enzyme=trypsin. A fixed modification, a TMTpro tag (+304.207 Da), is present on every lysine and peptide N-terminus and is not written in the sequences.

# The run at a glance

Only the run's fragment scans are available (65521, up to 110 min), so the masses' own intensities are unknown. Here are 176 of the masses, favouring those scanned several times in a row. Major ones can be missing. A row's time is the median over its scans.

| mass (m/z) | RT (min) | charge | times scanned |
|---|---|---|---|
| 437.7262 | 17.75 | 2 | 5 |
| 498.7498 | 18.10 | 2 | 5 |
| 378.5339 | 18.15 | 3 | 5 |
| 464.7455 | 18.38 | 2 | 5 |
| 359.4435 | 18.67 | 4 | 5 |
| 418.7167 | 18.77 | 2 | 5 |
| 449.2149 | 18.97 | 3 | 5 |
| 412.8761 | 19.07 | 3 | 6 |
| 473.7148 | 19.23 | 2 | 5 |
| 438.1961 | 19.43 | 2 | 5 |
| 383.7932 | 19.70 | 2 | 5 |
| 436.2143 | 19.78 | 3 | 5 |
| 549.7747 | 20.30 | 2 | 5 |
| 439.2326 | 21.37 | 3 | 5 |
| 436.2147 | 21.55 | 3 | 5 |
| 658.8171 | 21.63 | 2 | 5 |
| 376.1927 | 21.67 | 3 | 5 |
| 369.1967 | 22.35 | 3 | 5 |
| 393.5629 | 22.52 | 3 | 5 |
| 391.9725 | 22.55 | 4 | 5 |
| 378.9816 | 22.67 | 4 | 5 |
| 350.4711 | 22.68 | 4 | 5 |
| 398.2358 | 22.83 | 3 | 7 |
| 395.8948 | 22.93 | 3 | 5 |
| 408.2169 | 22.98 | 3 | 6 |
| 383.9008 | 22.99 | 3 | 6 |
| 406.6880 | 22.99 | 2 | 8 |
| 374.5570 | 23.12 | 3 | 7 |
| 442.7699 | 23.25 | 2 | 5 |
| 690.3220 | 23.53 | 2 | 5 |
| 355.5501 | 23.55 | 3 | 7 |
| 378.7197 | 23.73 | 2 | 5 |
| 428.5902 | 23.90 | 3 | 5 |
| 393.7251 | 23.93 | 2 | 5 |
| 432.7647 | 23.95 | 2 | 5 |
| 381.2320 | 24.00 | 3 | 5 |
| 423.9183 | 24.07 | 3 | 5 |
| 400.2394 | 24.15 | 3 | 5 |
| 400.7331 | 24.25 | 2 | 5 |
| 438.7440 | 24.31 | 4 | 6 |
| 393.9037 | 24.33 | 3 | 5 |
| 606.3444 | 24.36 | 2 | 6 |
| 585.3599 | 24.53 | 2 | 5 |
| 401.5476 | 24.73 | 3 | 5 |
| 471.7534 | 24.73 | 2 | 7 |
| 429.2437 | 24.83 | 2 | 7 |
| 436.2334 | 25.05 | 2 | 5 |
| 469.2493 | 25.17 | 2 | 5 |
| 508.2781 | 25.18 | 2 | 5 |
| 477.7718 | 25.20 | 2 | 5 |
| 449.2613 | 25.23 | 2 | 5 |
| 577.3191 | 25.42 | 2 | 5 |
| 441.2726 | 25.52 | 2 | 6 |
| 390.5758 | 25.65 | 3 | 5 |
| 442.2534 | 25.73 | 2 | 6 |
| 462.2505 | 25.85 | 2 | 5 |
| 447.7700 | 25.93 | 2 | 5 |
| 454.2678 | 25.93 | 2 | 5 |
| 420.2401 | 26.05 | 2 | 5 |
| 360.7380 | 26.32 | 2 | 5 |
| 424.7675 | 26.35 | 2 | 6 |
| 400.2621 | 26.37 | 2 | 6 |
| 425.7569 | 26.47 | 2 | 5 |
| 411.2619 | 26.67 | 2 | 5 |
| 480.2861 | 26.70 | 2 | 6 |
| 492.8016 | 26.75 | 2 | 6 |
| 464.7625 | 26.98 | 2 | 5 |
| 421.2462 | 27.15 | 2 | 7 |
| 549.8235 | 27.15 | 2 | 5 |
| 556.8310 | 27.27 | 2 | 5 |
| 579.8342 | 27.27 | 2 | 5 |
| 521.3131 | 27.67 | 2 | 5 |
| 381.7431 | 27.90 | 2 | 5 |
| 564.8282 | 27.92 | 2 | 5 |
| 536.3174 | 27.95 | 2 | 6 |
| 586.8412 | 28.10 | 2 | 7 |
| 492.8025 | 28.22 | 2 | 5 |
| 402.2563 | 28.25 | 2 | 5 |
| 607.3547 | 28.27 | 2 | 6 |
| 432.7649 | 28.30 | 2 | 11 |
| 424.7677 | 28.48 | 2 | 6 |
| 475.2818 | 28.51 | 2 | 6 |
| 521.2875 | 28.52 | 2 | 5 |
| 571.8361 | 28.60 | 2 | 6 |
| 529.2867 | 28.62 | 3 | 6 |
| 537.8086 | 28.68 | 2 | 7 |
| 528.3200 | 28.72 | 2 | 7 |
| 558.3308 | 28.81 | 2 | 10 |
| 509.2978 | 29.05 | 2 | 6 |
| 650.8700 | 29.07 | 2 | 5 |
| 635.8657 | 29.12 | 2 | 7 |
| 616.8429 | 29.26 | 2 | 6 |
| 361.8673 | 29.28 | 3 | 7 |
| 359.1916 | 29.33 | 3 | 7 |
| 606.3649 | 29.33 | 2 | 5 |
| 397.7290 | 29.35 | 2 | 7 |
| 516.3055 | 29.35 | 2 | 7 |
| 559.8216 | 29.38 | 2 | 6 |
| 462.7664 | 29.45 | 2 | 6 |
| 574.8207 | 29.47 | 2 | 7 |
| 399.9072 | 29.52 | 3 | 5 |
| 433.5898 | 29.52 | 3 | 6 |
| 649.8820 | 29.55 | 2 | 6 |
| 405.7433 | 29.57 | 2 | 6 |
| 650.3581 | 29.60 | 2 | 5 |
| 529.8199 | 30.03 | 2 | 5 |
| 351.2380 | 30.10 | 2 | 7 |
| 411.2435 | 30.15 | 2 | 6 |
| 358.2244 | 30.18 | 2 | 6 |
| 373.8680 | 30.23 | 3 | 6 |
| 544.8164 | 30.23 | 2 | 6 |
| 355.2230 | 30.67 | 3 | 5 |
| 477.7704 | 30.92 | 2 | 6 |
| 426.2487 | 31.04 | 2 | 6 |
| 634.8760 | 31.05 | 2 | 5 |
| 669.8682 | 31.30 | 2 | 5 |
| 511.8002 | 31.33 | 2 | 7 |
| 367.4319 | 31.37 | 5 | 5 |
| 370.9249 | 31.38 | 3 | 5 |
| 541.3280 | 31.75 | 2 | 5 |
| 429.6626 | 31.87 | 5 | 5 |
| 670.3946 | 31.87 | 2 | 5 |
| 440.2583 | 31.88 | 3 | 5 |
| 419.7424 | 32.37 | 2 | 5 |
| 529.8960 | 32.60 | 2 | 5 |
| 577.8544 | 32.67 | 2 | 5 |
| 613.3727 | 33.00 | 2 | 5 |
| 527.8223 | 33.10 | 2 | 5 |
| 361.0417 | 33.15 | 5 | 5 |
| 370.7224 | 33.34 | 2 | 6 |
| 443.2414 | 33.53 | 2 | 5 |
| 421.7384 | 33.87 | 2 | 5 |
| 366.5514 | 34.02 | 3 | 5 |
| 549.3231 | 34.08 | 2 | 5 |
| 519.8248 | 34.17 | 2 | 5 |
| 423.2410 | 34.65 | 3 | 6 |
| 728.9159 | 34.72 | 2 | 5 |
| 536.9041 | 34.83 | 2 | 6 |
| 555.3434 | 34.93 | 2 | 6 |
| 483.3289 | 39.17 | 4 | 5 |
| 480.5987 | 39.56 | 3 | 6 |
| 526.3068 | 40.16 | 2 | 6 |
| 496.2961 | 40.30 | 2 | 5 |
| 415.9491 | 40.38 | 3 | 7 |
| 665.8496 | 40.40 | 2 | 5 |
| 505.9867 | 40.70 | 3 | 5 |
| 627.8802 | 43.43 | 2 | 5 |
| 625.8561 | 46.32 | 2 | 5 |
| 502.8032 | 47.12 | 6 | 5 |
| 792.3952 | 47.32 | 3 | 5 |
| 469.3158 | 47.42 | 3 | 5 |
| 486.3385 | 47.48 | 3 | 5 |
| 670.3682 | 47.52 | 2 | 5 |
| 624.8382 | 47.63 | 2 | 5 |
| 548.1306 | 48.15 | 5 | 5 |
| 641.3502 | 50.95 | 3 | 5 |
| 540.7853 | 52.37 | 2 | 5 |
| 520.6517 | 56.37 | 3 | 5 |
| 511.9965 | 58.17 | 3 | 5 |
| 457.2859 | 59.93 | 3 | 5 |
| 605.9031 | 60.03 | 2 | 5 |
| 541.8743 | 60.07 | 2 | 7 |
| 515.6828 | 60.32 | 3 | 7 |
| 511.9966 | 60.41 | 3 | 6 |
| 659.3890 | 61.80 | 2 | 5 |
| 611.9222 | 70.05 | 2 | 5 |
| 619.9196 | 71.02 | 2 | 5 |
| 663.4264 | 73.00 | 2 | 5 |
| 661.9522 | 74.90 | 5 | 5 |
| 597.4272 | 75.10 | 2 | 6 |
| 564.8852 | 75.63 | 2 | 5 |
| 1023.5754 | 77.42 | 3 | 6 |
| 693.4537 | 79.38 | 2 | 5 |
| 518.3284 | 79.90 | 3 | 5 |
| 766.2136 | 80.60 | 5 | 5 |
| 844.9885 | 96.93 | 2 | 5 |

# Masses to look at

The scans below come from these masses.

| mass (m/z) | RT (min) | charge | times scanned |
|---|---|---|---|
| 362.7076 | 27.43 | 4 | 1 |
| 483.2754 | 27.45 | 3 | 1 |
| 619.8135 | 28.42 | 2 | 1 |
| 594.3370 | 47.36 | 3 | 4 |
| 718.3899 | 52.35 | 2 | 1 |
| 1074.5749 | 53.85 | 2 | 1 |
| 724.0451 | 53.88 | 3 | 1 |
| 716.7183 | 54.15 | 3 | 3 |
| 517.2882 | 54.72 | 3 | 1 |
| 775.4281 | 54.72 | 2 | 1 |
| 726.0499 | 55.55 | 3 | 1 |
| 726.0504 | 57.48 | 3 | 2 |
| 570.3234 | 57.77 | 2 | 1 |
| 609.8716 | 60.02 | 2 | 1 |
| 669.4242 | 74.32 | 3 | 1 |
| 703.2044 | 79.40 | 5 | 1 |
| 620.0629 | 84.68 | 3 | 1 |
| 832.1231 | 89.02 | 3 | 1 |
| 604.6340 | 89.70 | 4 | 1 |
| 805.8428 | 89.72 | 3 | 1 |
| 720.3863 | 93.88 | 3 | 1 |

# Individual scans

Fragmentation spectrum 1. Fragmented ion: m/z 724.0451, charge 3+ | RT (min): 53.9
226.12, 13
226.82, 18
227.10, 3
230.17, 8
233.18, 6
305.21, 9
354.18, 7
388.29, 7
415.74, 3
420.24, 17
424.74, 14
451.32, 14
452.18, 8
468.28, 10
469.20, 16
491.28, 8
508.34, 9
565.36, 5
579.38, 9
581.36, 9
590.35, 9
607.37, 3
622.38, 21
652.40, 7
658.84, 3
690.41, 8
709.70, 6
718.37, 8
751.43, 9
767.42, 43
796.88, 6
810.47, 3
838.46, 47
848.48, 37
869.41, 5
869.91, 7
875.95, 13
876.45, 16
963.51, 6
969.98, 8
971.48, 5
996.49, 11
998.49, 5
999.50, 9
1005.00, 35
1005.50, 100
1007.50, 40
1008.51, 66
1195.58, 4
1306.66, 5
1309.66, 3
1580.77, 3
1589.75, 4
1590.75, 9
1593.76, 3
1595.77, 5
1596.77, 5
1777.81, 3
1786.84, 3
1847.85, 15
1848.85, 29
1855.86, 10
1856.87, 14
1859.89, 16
Candidate: DAVNGTISYTNEAGK with a sodium ion in place of a proton (+21.982 Da); the site is not settled
Posterior probability: 40%
Other candidates: none in contention
Peak assignments:
b1+	420.24
y14++ M+1	876.45
y1+	451.32
y14++	875.95
y2+	508.34
b3+	590.35
y3+	579.38
tag ion	305.21
b2+	491.28
precursor-NH3+++	718.37
y8+	1195.58
y12+	1580.77
b10-NH3+	1309.66

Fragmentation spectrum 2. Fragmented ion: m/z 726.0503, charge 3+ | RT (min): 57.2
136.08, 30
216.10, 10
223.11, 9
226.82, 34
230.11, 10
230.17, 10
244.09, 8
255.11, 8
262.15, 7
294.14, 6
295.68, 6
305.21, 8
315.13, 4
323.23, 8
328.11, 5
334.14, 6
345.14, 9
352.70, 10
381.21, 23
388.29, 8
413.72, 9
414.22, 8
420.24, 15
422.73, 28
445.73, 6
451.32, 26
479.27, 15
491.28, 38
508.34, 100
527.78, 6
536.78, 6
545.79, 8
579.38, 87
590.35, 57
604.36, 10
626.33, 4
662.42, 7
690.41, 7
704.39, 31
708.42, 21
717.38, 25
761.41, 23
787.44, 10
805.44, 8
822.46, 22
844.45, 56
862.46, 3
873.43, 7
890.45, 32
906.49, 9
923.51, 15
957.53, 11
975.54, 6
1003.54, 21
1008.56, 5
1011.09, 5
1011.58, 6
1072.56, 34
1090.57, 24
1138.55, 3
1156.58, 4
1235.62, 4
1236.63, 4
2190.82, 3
Candidate: DAVNGT[Formyl]ISYTNEAGK
Posterior probability: 60%
Other candidates: DAVNGTIS[Formyl]YTNEAGK (30%)
The peaks do not settle the modification site.
Peak assignments (first sequence):
y2+	508.34
y3+	579.38
b3+	590.35
b2+	491.28
b8-H2O+	1072.56
b6+	890.45
b4+	704.39
Y immonium	136.08
y1+	451.32
b8+	1090.57
b5+	761.41
y5+	822.46
y4+	708.42
b7+	1003.54
y6+	923.51
b1+	420.24
TN internal	216.10
y6-NH3+	906.49
TNE internal	345.14
y5-NH3+	805.44
NE internal	244.09
tag ion	305.21
y4-H2O+	690.41
b6-NH3+	873.43
a7+	975.54
b9-H2O+ M+1	1236.63
b9-H2O+	1235.62
y8-NH3+	1156.58
NEA internal	315.13
a6+	862.46

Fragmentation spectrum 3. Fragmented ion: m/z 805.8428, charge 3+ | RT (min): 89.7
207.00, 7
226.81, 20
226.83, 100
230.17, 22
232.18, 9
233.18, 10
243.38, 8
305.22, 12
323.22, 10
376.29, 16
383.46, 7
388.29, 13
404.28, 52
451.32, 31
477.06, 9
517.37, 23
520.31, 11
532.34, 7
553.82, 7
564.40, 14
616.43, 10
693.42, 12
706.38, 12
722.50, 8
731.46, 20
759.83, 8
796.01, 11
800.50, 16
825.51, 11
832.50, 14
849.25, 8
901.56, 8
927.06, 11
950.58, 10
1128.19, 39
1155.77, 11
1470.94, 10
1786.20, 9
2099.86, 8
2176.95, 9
Candidate: VIVDTLVNKFNLK
Posterior probability: 99%
Other candidates: none in contention
Peak assignments:
b1+	404.28
y1+	451.32
b2+	517.37
b4+	731.46
a1+	376.29
b5+	832.50
y2+	564.40
tag ion	305.22
b9++	796.01
y4+	825.51
y7+	1470.94
b3+	616.43

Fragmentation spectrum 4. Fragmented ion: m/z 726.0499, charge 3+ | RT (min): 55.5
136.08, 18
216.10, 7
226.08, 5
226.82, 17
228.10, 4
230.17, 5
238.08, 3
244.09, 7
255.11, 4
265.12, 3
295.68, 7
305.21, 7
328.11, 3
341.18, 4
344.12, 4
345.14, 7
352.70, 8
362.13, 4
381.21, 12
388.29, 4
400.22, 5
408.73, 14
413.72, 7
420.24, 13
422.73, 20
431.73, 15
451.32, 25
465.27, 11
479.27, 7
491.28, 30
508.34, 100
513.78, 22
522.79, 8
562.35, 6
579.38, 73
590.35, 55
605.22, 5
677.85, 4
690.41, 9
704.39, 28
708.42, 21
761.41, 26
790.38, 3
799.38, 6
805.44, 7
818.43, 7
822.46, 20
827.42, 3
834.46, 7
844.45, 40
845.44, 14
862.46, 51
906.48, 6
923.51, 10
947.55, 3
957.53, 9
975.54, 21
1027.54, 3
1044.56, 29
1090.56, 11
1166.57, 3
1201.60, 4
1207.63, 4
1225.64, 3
Candidate: DAVNGTIS[Formyl]YTNEAGK
Posterior probability: 80%
Other candidates: DAVNGTISYT[Formyl]NEAGK (5%)
The peaks do not settle the modification site.
Peak assignments (first sequence):
y2+	508.34
y3+	579.38
b3+	590.35
b6+	862.46
b6-H2O+	844.45
b2+	491.28
b4+	704.39
b5+	761.41
y1+	451.32
b7+	975.54
y4+	708.42
y5+	822.46
Y immonium	136.08
b1+	420.24
b8+	1090.56
y6+	923.51
b7-H2O+	957.53
y4-H2O+	690.41
a6+	834.46
TN internal	216.10
y5-NH3+	805.44
tag ion	305.21
NE internal	244.09
TNE internal	345.14
y6-NH3+	906.48
a3+	562.35
NE-H2O internal	226.08
y8+	1201.60
a7+	947.55
YT internal	265.12

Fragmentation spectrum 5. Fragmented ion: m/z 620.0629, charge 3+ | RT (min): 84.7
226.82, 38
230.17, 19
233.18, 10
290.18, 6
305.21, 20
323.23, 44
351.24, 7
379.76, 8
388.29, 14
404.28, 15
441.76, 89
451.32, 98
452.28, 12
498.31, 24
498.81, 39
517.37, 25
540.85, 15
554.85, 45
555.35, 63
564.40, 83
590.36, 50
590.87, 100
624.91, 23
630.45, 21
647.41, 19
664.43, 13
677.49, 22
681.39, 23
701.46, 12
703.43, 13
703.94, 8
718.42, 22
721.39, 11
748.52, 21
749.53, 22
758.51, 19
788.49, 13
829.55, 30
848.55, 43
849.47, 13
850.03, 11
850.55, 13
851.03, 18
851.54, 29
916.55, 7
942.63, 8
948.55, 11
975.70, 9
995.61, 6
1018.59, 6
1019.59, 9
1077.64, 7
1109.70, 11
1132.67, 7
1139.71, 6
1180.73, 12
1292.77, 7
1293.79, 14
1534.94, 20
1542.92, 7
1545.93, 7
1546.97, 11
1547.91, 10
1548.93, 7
Candidate: VLLQAIQSHLK
Posterior probability: 99%
Other candidates: none in contention
Peak assignments:
y1+	451.32
y2+	564.40
b5+	829.55
b2+	517.37
b3+	630.45
tag ion	305.21
b4+	758.51
b1+	404.28
y4+	788.49
y3+	701.46
b6+	942.63
y3++	351.24
y5+	916.55
b8-H2O+	1139.71

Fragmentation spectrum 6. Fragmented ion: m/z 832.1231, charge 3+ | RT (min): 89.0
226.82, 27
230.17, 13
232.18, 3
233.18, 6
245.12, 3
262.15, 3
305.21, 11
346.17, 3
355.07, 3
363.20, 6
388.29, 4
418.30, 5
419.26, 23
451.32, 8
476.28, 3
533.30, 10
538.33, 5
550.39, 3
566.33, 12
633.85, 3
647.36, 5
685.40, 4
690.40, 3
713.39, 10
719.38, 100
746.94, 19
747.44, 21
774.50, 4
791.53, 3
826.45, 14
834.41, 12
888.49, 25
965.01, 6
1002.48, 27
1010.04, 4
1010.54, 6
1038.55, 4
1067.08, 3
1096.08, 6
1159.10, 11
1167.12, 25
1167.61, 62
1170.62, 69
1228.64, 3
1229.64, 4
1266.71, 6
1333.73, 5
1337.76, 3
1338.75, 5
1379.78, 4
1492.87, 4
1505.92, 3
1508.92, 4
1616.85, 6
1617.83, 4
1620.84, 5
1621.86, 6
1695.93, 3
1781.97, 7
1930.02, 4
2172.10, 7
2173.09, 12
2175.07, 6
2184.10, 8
Candidate: NFFSSDLLKDWGLTSR
Posterior probability: 99%
Other candidates: none in contention
Peak assignments:
y6+	719.38
b6+	1002.48
b10++	888.49
b1+	419.26
y10++ M+1	747.44
y10++	746.94
precursor-NH3+++	826.45
y7+	834.41
b2+	566.33
tag ion	305.21
b3+	713.39
y5+	533.30
y13+	1781.97
y8+	1266.71
y3+	363.20
y14++	965.01
b12++ M+1	1010.54
a2+	538.33
a3+	685.40
y15++	1038.55
DLLK internal	774.50
y10+	1492.87
b12++	1010.04
b8+ M+1	1229.64
y9+	1379.78
y3-NH3+	346.17
b8+	1228.64
y2+	262.15
y8++	633.85
y9++	690.40
y4+	476.28
y2-NH3+	245.12

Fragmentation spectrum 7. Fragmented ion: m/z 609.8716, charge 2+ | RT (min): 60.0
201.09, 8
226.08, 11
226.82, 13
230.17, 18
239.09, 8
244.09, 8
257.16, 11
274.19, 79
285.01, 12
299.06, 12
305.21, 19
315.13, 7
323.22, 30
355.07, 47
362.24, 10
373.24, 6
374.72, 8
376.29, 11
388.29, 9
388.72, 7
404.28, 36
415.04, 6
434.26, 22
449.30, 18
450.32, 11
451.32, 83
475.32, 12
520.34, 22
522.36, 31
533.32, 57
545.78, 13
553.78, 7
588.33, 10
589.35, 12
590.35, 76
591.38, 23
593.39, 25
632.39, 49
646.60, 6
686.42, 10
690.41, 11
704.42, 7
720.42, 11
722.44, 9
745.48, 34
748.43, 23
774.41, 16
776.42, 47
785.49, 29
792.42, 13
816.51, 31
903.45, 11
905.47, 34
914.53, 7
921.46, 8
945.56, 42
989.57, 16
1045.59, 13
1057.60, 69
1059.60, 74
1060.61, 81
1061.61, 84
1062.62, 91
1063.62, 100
Candidate: EVVLAEVR
Posterior probability: 99%
Other candidates: none in contention
Peak assignments:
y2+	274.19
b2+	533.32
b3+	632.39
b6+	945.56
b4+	745.48
b5+	816.51
y7+	785.49
b1+	434.26
tag ion	305.21
y2-NH3+	257.16
y6+	686.42

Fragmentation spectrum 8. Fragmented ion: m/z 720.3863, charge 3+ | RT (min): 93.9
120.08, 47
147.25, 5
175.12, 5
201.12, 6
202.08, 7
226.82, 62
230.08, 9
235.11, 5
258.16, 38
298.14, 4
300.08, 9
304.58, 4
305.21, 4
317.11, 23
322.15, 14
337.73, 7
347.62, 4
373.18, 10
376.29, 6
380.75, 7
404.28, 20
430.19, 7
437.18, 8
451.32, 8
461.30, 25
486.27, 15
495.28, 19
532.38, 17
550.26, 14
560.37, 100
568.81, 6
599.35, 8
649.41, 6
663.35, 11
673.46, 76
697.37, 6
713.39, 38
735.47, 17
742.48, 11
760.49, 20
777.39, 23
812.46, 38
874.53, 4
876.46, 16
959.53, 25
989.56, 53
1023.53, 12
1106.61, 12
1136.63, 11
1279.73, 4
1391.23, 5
Candidate: VGVLSNDFFVNLLDM[Oxidation]R
Posterior probability: 99%
Other candidates: none in contention
Peak assignments:
b3+	560.37
b4+	673.46
b7+	989.56
F immonium	120.08
y2-CH4SO+	258.16
y6-CH4SO+	713.39
y7-CH4SO+	812.46
b2+	461.30
y8-CH4SO+	959.53
SND internal	317.11
y6+	777.39
b1+	404.28
b5+	760.49
a3+	532.38
y7+	876.46
y4-CH4SO+	486.27
y4+	550.26
y2+	322.15
y8+	1023.53
y9-CH4SO+	1106.61
y5+	663.35
b5-H2O+	742.48
b8+	1136.63
y3-CH4SO+	373.18
ND internal	230.08
y5-CH4SO+	599.35
y3+	437.18
LSND internal	430.19
SN internal	202.08
LS internal	201.12
a1+	376.29
y1+	175.12
b6+	874.53
tag ion	305.21

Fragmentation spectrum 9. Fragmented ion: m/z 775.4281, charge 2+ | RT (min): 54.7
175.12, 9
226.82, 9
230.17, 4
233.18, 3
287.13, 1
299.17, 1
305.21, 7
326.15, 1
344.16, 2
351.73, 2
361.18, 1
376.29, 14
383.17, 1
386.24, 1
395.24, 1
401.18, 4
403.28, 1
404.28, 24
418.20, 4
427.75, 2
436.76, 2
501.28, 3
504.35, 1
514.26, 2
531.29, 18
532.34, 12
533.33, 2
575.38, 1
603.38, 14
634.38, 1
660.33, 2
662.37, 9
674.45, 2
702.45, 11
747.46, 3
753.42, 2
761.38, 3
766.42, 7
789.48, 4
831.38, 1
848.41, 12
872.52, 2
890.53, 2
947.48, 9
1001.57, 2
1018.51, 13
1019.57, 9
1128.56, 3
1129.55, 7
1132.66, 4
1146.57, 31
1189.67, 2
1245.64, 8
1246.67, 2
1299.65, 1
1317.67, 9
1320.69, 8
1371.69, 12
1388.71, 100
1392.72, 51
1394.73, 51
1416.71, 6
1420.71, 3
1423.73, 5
Candidate: VQAVSTELGGER
Posterior probability: 99%
Other candidates: none in contention
Peak assignments:
y11+	1146.57
b1+	404.28
y5+	531.29
b3+	603.38
a1+	376.29
y10+	1018.51
y8+	848.41
b2+	532.34
b4+	702.45
y1+	175.12
b7+	1019.57
y9+	947.48
tag ion	305.21
precursor-H2O++	766.42
y11-NH3+	1129.55
y4-NH3+	401.18
b5+	789.48
y4+	418.20
b8+	1132.66
y7+	761.38
y11-H2O+	1128.56
y3-NH3+	344.16
b6+	890.53
y5-NH3+	514.26
b6-H2O+	872.52
y6+	660.33
b9+	1189.67
a4+	674.45
QAV internal	299.17
a3+	575.38
y3+	361.18
y8-NH3+	831.38
a2+	504.35
y2-NH3+	287.13

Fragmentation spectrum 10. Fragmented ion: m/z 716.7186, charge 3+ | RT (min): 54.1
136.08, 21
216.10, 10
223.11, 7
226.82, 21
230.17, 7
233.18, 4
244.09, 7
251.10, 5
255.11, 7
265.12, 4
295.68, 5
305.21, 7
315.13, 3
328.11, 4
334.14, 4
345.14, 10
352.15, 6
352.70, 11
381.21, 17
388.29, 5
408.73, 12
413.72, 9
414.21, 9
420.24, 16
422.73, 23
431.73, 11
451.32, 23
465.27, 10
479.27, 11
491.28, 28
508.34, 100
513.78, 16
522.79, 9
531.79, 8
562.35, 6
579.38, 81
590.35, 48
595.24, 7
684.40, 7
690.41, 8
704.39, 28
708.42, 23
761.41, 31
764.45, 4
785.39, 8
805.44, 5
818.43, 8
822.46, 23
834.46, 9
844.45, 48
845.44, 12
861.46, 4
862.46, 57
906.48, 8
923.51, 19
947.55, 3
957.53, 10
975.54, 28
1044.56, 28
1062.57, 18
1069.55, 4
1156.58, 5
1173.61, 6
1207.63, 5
Candidate: DAVNGTISYTNEAGK
Posterior probability: 99%
Other candidates: none in contention
Peak assignments:
y2+	508.34
y3+	579.38
b6+	862.46
b6-H2O+	844.45
b3+	590.35
b5+	761.41
b8-H2O+	1044.56
b2+	491.28
b7+	975.54
b4+	704.39
y4+	708.42
y1+	451.32
y5+	822.46
Y immonium	136.08
y6+	923.51
b8+	1062.57
b1+	420.24
b6-NH3+	845.44
TN internal	216.10
b7-H2O+	957.53
TNE internal	345.14
a6+	834.46
y4-H2O+	690.41
y6-NH3+	906.48
SY-CO internal	223.11
tag ion	305.21
NE internal	244.09
a3+	562.35
y8+	1173.61
SYT internal	352.15
y8-NH3+	1156.58
y5-NH3+	805.44
b9-H2O+	1207.63
SY internal	251.10
SYT-H2O internal	334.14
y7-NH3+	1069.55
YT internal	265.12
a7+	947.55
NEA internal	315.13

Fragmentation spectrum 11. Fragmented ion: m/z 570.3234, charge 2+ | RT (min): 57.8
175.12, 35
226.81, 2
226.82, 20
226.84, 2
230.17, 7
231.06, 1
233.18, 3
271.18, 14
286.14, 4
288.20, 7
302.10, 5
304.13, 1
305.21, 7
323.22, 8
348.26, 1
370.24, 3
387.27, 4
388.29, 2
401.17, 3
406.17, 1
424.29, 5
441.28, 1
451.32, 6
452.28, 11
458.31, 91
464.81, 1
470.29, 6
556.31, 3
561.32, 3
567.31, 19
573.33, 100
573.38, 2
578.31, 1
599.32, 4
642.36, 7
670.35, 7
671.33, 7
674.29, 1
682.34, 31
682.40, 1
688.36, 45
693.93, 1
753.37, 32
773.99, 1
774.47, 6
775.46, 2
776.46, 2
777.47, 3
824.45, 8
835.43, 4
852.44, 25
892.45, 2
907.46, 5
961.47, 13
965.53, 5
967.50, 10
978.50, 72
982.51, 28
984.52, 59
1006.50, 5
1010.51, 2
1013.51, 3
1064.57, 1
Candidate: FN[Deamidated]DAVIR
Posterior probability: 99%
Other candidates: none in contention
Peak assignments:
y5+	573.33
y4+	458.31
y6+	688.36
y1+	175.12
b4+	753.37
b3+	682.34
b5+	852.44
b2+	567.31
y2-NH3+	271.18
b1+	452.28
a5+	824.45
y6-H2O+	670.35
y6-NH3+	671.33
tag ion	305.21
y2+	288.20
b6+	965.53
a1+	424.29
N[Deamidated]DA internal	302.10
y3+	387.27
DAV internal	286.14
y5-NH3+	556.31
N[Deamidated]DAV internal	401.17
precursor-H2O++	561.32
y3-NH3+	370.24
N[Deamidated]D internal	231.06
y4-NH3+	441.28

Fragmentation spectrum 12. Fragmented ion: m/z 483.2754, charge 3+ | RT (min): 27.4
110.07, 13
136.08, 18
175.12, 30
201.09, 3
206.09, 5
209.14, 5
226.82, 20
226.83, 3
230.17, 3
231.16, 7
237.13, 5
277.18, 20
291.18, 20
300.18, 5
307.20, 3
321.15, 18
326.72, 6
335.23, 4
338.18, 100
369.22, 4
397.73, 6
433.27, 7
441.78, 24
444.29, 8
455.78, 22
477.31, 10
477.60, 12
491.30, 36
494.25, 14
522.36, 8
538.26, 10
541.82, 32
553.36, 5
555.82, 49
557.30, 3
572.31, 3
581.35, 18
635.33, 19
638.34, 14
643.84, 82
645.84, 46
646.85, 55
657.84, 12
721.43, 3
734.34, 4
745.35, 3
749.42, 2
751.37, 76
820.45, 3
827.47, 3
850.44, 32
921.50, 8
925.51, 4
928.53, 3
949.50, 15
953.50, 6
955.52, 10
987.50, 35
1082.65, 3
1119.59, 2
Candidate: RHVGGVAEYR
Posterior probability: 99%
Other candidates: none in contention
Peak assignments:
y2+	338.18
y7+	751.37
b8++	555.82
b7++	491.30
y9+	987.50
y8+	850.44
y1+	175.12
b6++	455.78
b2-NH3++	291.18
Y immonium	136.08
b2-NH3+	581.35
y2-NH3+	321.15
y9++	494.25
H immonium	110.07
precursor-NH3+++	477.60
y4+	538.26
b1++	231.16
b5-NH3++	397.73
HV-CO internal	209.14
HV internal	237.13
y7-NH3+	734.34
b4-NH3++	369.22
AE internal	201.09

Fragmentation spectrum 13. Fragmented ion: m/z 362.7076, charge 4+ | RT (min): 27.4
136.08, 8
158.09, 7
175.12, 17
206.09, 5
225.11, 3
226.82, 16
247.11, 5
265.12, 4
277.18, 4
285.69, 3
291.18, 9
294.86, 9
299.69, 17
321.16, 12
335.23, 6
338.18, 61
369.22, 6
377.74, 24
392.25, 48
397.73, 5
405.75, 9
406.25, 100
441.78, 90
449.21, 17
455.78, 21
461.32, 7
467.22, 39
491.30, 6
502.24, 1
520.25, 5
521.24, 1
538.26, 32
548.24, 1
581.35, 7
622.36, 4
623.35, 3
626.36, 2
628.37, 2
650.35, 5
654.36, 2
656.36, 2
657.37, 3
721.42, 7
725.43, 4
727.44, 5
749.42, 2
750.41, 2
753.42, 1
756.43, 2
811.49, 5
Same neutral mass as scan 12, in a different charge state and at about the same time. The peaks in common include scan 12's b6++, b7++, y1+, y2+ and y4+.
Candidate: RHVGGVAEYR
Posterior probability: 99%
Other candidates: none in contention
Peak assignments:
b5++	406.25
y2+	338.18
y3+	467.22
y4+	538.26
b4++	377.74
b6++	455.78
b2++	299.69
y3-H2O+	449.21
y1+	175.12
y2-NH3+	321.16
b2-NH3++	291.18
Y immonium	136.08
y1-NH3+	158.09
b2-NH3+	581.35
b1+	461.32
b7++	491.30
b4-NH3++	369.22
b5-NH3++	397.73
y4-H2O+	520.25
b5+	811.49
y3-H2O++	225.11

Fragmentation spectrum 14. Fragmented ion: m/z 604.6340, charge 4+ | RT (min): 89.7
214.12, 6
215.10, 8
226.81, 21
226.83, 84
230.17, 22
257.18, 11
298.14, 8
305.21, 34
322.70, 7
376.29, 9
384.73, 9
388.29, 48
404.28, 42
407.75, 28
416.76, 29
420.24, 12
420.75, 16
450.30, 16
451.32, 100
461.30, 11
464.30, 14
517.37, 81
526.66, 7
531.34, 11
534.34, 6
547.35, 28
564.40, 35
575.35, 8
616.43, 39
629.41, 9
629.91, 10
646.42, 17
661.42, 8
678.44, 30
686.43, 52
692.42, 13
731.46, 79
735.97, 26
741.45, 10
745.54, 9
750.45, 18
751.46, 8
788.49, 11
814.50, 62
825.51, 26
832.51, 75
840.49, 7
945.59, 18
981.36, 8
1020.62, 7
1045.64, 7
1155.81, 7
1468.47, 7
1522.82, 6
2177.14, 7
The same neutral mass as scan 3, at another charge and at about the same time. Recurring here: that scan's b1+, b2+, b3+, b4+, b5+, y1+, y2+ and y4+.
Candidate: VIVDTLVNKFNLK
Posterior probability: 99%
Other candidates: none in contention
Peak assignments:
y1+	451.32
b2+	517.37
b4+	731.46
b5+	832.51
b5-H2O+	814.50
y6++	686.43
b1+	404.28
b3+	616.43
y2+	564.40
tag ion	305.21
y3+	678.44
NK internal	547.35
y7++	735.97
y4+	825.51
b6+	945.59
VNK internal	646.42
y5++ M+1	629.91
y5++	629.41
a1+	376.29
y3-NH3+	661.42
VD internal	215.10
VN internal	214.12

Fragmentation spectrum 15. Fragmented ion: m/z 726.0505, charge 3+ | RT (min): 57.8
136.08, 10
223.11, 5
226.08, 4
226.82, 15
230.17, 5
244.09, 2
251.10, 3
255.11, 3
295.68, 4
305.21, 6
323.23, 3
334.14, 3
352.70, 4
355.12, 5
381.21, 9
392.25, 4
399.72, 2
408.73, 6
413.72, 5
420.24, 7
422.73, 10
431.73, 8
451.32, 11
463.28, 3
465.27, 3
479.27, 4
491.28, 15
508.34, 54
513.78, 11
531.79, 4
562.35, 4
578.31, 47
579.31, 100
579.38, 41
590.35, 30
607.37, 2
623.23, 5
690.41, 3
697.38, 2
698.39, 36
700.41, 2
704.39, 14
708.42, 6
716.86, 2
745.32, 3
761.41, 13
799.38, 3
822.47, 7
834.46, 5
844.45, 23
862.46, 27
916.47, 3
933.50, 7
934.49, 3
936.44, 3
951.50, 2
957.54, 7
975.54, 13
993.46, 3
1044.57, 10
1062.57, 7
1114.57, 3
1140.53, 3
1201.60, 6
Against scan 10, the neutral mass is about 28.00 Da heavier. Recurring here: scan 10's b6+, b7+, b8+, y1+, y2+, y3+, y4+ and y5+. Moved by the same mass: that scan's y6+ to 951.50, y8+ to 1201.60.
Candidate: DAVNGTISYT[Formyl]NEAGK
Posterior probability: 90%
Other candidates: none in contention
Peak assignments:
y2+	508.34
y3+	579.38
b3+	590.35
b6+	862.46
b6-H2O+	844.45
b2+	491.28
b4+	704.39
b7+	975.54
b5+	761.41
y1+	451.32
b8-H2O+	1044.57
Y immonium	136.08
y6-H2O+	933.50
y5+	822.47
b7-H2O+	957.54
b1+	420.24
b8+	1062.57
y4+	708.42
y8+	1201.60
tag ion	305.21
SY-CO internal	223.11
a6+	834.46
a3+	562.35
a1+	392.25
T[Formyl]N-H2O internal	226.08
y6-NH3+	934.49
SY internal	251.10
y7+	1114.57
y4-H2O+	690.41
a2+	463.28
y6+	951.50
T[Formyl]N internal	244.09

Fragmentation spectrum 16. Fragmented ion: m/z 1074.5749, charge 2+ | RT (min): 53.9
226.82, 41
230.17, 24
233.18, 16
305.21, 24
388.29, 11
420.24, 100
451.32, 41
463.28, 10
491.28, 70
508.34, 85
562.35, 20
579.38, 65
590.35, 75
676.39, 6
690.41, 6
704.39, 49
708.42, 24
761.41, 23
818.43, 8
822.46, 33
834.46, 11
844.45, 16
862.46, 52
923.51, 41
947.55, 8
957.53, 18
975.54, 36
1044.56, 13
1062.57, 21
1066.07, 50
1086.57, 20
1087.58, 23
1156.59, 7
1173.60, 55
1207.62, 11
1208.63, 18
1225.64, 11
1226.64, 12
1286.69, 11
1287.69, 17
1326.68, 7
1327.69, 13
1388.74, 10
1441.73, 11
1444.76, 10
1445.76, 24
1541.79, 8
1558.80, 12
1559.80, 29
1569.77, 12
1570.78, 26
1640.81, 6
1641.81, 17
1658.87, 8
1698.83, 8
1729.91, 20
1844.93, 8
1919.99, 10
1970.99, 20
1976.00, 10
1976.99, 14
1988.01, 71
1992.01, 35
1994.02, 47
Same neutral mass as scan 10, in a different charge state and at about the same time. Recurring here: scan 10's b8+, y1+, y2+, y3+, y4+, y5+, y6+ and y8+.
Candidate: DAVNGTISYTNEAGK
Posterior probability: 99%
Other candidates: none in contention
Peak assignments:
b1+	420.24
y2+	508.34
b3+	590.35
b2+	491.28
y3+	579.38
y8+	1173.60
b6+	862.46
precursor-NH3++	1066.07
b4+	704.39
y1+	451.32
y6+	923.51
b7+	975.54
y5+	822.46
y4+	708.42
tag ion	305.21
b5+	761.41
y7+ M+1	1087.58
b8+	1062.57
a3+	562.35
y7+	1086.57
b7-H2O+	957.53
y9+ M+1	1287.69
b6-H2O+	844.45
b8-H2O+	1044.56
b12+	1569.77
b9+ M+1	1226.64
y12+	1558.80
y9+	1286.69
b9+	1225.64
b9-H2O+	1207.62
a6+	834.46
a2+	463.28
y11+	1444.76
a7+	947.55
y12-NH3+	1541.79
b10+	1326.68
y4-H2O+	690.41
a4+	676.39
b13+	1640.81

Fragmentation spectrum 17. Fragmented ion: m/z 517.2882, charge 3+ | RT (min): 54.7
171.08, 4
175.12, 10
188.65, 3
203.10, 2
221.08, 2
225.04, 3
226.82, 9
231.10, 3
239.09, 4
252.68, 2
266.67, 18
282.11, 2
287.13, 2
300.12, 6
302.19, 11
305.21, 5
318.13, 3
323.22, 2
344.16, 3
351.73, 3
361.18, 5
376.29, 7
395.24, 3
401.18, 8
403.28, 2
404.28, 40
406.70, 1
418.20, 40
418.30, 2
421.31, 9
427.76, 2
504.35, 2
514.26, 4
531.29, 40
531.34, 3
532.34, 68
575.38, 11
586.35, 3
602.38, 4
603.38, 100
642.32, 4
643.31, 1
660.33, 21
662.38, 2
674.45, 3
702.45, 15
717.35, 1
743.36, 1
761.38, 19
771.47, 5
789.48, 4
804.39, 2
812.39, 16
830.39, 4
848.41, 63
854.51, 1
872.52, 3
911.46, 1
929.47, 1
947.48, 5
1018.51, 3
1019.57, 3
Same neutral mass as scan 9, at another charge and at about the same time. Shared peaks include scan 9's y3+, y4+, y5+, y6+, y7+, y8+, y9+ and y10+.
Candidate: VQAVSTELGGER
Posterior probability: 99%
Other candidates: none in contention
Peak assignments:
b3+	603.38
b2+	532.34
y8+	848.41
y4+	418.20
b1+	404.28
y5+	531.29
y6+	660.33
y7+	761.38
b4+	702.45
a3+	575.38
y1+	175.12
y4-NH3+	401.18
a1+	376.29
STE-H2O internal	300.12
tag ion	305.21
y3+	361.18
b5-H2O+	771.47
y9+	947.48
b5+	789.48
y6-H2O+	642.32
y5-NH3+	514.26
y8-H2O+	830.39
b3-NH3+	586.35
b6-H2O+	872.52
y3-NH3+	344.16
TE internal	231.10
STE internal	318.13
b7+	1019.57
a4+	674.45
y10+	1018.51
a2+	504.35
TE-CO internal	203.10
y2-NH3+	287.13
y9-H2O+	929.47
y7-H2O+	743.36

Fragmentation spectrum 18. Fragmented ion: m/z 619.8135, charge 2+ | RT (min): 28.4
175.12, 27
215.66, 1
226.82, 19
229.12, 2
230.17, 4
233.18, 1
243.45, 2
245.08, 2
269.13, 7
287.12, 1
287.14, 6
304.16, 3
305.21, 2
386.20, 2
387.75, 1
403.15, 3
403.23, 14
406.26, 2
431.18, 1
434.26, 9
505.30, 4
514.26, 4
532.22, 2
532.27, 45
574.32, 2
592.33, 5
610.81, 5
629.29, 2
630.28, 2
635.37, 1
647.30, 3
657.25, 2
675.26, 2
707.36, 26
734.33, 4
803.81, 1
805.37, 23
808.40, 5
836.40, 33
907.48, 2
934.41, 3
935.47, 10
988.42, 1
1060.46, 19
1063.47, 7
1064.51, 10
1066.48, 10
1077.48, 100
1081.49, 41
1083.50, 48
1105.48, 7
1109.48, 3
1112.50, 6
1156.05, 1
Candidate: EASDEVER
Posterior probability: 99%
Other candidates: none in contention
Peak assignments:
y4+	532.27
b5+	836.40
y1+	175.12
b4+	707.36
y7+	805.37
y3+	403.23
b7+	1064.51
b6+	935.47
b1+	434.26
y2-NH3+	287.14
a5+	808.40
precursor-H2O++	610.81
b3+	592.33
y4-H2O+	514.26
b2+	505.30
y6+	734.33
y2+	304.16
y5+	647.30
ASDE internal	403.15
a1+	406.26
y5-NH3+	630.28
a6+	907.48
y3-NH3+	386.20
tag ion	305.21
DE internal	245.08
b3-H2O+	574.32
EV internal	229.12
y5-H2O+	629.29
SDEV internal	431.18

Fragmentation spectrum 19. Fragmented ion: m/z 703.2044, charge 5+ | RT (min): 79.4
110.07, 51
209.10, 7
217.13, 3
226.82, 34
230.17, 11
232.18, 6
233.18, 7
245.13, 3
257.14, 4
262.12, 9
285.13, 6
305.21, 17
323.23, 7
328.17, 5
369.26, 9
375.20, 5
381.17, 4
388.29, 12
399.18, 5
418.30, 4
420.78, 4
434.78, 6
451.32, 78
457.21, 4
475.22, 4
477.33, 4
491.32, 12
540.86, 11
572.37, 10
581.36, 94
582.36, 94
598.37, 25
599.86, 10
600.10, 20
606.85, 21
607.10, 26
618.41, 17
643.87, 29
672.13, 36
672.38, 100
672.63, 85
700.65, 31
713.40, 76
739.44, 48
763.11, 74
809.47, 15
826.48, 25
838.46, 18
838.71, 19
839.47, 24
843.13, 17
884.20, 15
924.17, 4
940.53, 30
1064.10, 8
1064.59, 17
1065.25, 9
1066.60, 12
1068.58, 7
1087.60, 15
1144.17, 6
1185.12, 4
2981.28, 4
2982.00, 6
Candidate: KMLVDNKPFTEAHFNLMMK as its M+1 isotope
Posterior probability: 99%
Other candidates: none in contention
Peak assignments:
b7+++	581.36
y2+	582.36
y1+	451.32
y3+	713.40
b12+++	763.11
H immonium	110.07
b11+++	739.44
y5+	940.53
y4+	826.48
b5++	598.37
tag ion	305.21
y6+	1087.60
b3++	491.32
b4++	540.86
b1++	369.26
FN internal	262.12
AH internal	209.10
b2++	434.78
HF internal	285.13
b12++	1144.17
FNL internal	375.20
HFN internal	399.18
PFTE internal	475.22
HF-CO internal	257.14
ML-CO internal	217.13
ML internal	245.13

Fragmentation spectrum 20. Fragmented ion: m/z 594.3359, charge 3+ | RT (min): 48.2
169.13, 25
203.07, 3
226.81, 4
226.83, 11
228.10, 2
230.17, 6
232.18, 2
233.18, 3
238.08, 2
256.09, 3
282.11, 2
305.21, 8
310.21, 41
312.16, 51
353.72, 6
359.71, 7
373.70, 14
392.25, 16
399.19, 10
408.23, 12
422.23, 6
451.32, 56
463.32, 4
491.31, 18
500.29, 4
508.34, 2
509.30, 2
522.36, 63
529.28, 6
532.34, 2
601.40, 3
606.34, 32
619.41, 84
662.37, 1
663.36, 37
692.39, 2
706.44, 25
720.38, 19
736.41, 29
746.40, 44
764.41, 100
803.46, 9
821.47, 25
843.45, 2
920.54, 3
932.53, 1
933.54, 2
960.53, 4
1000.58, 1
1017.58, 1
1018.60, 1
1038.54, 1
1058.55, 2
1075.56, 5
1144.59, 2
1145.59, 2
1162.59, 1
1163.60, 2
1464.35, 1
Candidate: SVDGTPVDSPAK
Posterior probability: 99%
Other candidates: none in contention
Peak assignments:
b5+	764.41
y3+	619.41
y2+	522.36
y1+	451.32
PVD internal	312.16
b5-H2O+	746.40
y3++	310.21
b4+	663.36
b3+	606.34
a5+	736.41
y5+	821.47
y4+	706.44
b2+	491.31
b1+	392.25
PVDS internal	399.19
y5-H2O+	803.46
tag ion	305.21
y4++	353.72
b8+	1075.56
y7-H2O++	500.29
a2+	463.32
b7+	960.53
y6+	920.54
DS internal	203.07
y3-H2O+	601.40
y7++	509.30
b9-H2O+ M+1	1145.59
b9+ M+1	1163.60
b6-H2O+	843.45
b9-H2O+	1144.59
b9+	1162.59
a7+	932.53
y7+	1017.58

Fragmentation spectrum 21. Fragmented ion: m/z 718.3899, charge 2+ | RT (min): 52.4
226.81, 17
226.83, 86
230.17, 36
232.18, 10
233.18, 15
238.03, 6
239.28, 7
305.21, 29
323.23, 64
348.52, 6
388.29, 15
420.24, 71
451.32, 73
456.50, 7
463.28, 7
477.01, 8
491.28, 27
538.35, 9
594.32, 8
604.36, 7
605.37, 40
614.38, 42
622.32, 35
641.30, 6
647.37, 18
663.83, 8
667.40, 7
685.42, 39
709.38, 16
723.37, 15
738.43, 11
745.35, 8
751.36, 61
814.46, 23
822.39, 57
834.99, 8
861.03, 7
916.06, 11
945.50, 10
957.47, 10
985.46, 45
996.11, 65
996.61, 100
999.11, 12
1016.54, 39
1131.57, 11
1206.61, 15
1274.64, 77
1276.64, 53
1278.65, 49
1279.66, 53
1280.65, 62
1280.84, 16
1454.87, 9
Candidate: DAMEAYK
Posterior probability: 99%
Other candidates: none in contention
Peak assignments:
y1+	451.32
b1+	420.24
b4+	751.36
b5+	822.39
b6+	985.46
y2+	614.38
y3+	685.42
y6+	1016.54
b3+	622.32
tag ion	305.21
b2+	491.28
y4+	814.46
precursor-H2O++	709.38
a4+	723.37
a6+	957.47
y5+	945.50
a3+	594.32
a2+	463.28

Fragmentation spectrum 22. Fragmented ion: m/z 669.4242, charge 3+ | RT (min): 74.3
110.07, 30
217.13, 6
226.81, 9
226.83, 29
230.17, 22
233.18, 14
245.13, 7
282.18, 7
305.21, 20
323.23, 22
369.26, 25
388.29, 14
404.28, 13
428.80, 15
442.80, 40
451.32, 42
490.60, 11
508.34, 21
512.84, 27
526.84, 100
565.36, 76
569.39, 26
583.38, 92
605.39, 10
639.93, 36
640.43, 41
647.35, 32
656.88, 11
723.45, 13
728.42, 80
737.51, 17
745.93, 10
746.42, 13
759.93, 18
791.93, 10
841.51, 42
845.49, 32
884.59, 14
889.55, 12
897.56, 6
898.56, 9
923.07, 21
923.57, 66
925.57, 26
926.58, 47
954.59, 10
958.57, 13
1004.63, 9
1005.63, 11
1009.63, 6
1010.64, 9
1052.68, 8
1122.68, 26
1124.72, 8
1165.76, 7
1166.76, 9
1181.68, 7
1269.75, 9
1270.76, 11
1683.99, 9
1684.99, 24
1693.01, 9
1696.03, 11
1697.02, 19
Candidate: KFPAIIYGGK
Posterior probability: 99%
Other candidates: none in contention
Peak assignments:
b4++	526.84
b5++	583.38
y4+	728.42
y3+	565.36
y1+	451.32
y5+	841.51
b6++ M+1	640.43
b2++	442.80
b6++	639.93
y8+	1122.68
b1++	369.26
y2+	508.34
tag ion	305.21
b1+	737.51
b2+	884.59
y9+ M+1	1270.76
y6+	954.59
y9+	1269.75
b5+ M+1	1166.76
b4+	1052.68
PAI internal	282.18
FP internal	245.13
b5+	1165.76
FP-CO internal	217.13

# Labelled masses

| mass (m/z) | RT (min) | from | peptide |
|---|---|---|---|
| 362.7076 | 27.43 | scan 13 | RHVGGVAEYR |
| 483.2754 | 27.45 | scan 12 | RHVGGVAEYR |
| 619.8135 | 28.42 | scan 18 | EASDEVER |
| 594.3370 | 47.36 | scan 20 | SVDGTPVDSPAK |
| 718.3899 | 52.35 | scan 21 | DAMEAYK |
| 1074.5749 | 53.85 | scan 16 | DAVNGTISYTNEAGK |
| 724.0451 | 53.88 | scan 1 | DAVNGTISYTNEAGK and a sodium ion in place of a proton (+21.982 Da), position not fixed by the fragments (only a guess) |
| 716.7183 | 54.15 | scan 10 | DAVNGTISYTNEAGK |
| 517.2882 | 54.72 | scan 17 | VQAVSTELGGER |
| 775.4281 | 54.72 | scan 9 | VQAVSTELGGER |
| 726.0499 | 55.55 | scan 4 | DAVNGTIS[Formyl]YTNEAGK (site uncertain) |
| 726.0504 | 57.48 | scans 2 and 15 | DAVNGTISYT[Formyl]NEAGK |
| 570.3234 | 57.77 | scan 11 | FN[Deamidated]DAVIR |
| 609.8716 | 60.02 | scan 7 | EVVLAEVR |
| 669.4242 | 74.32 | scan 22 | KFPAIIYGGK |
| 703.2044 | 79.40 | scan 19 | KMLVDNKPFTEAHFNLMMK as its M+1 isotope |
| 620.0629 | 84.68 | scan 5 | VLLQAIQSHLK |
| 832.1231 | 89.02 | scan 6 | NFFSSDLLKDWGLTSR |
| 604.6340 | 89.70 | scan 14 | VIVDTLVNKFNLK |
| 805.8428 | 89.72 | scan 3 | VIVDTLVNKFNLK |
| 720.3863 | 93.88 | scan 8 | VGVLSNDFFVNLLDM[Oxidation]R |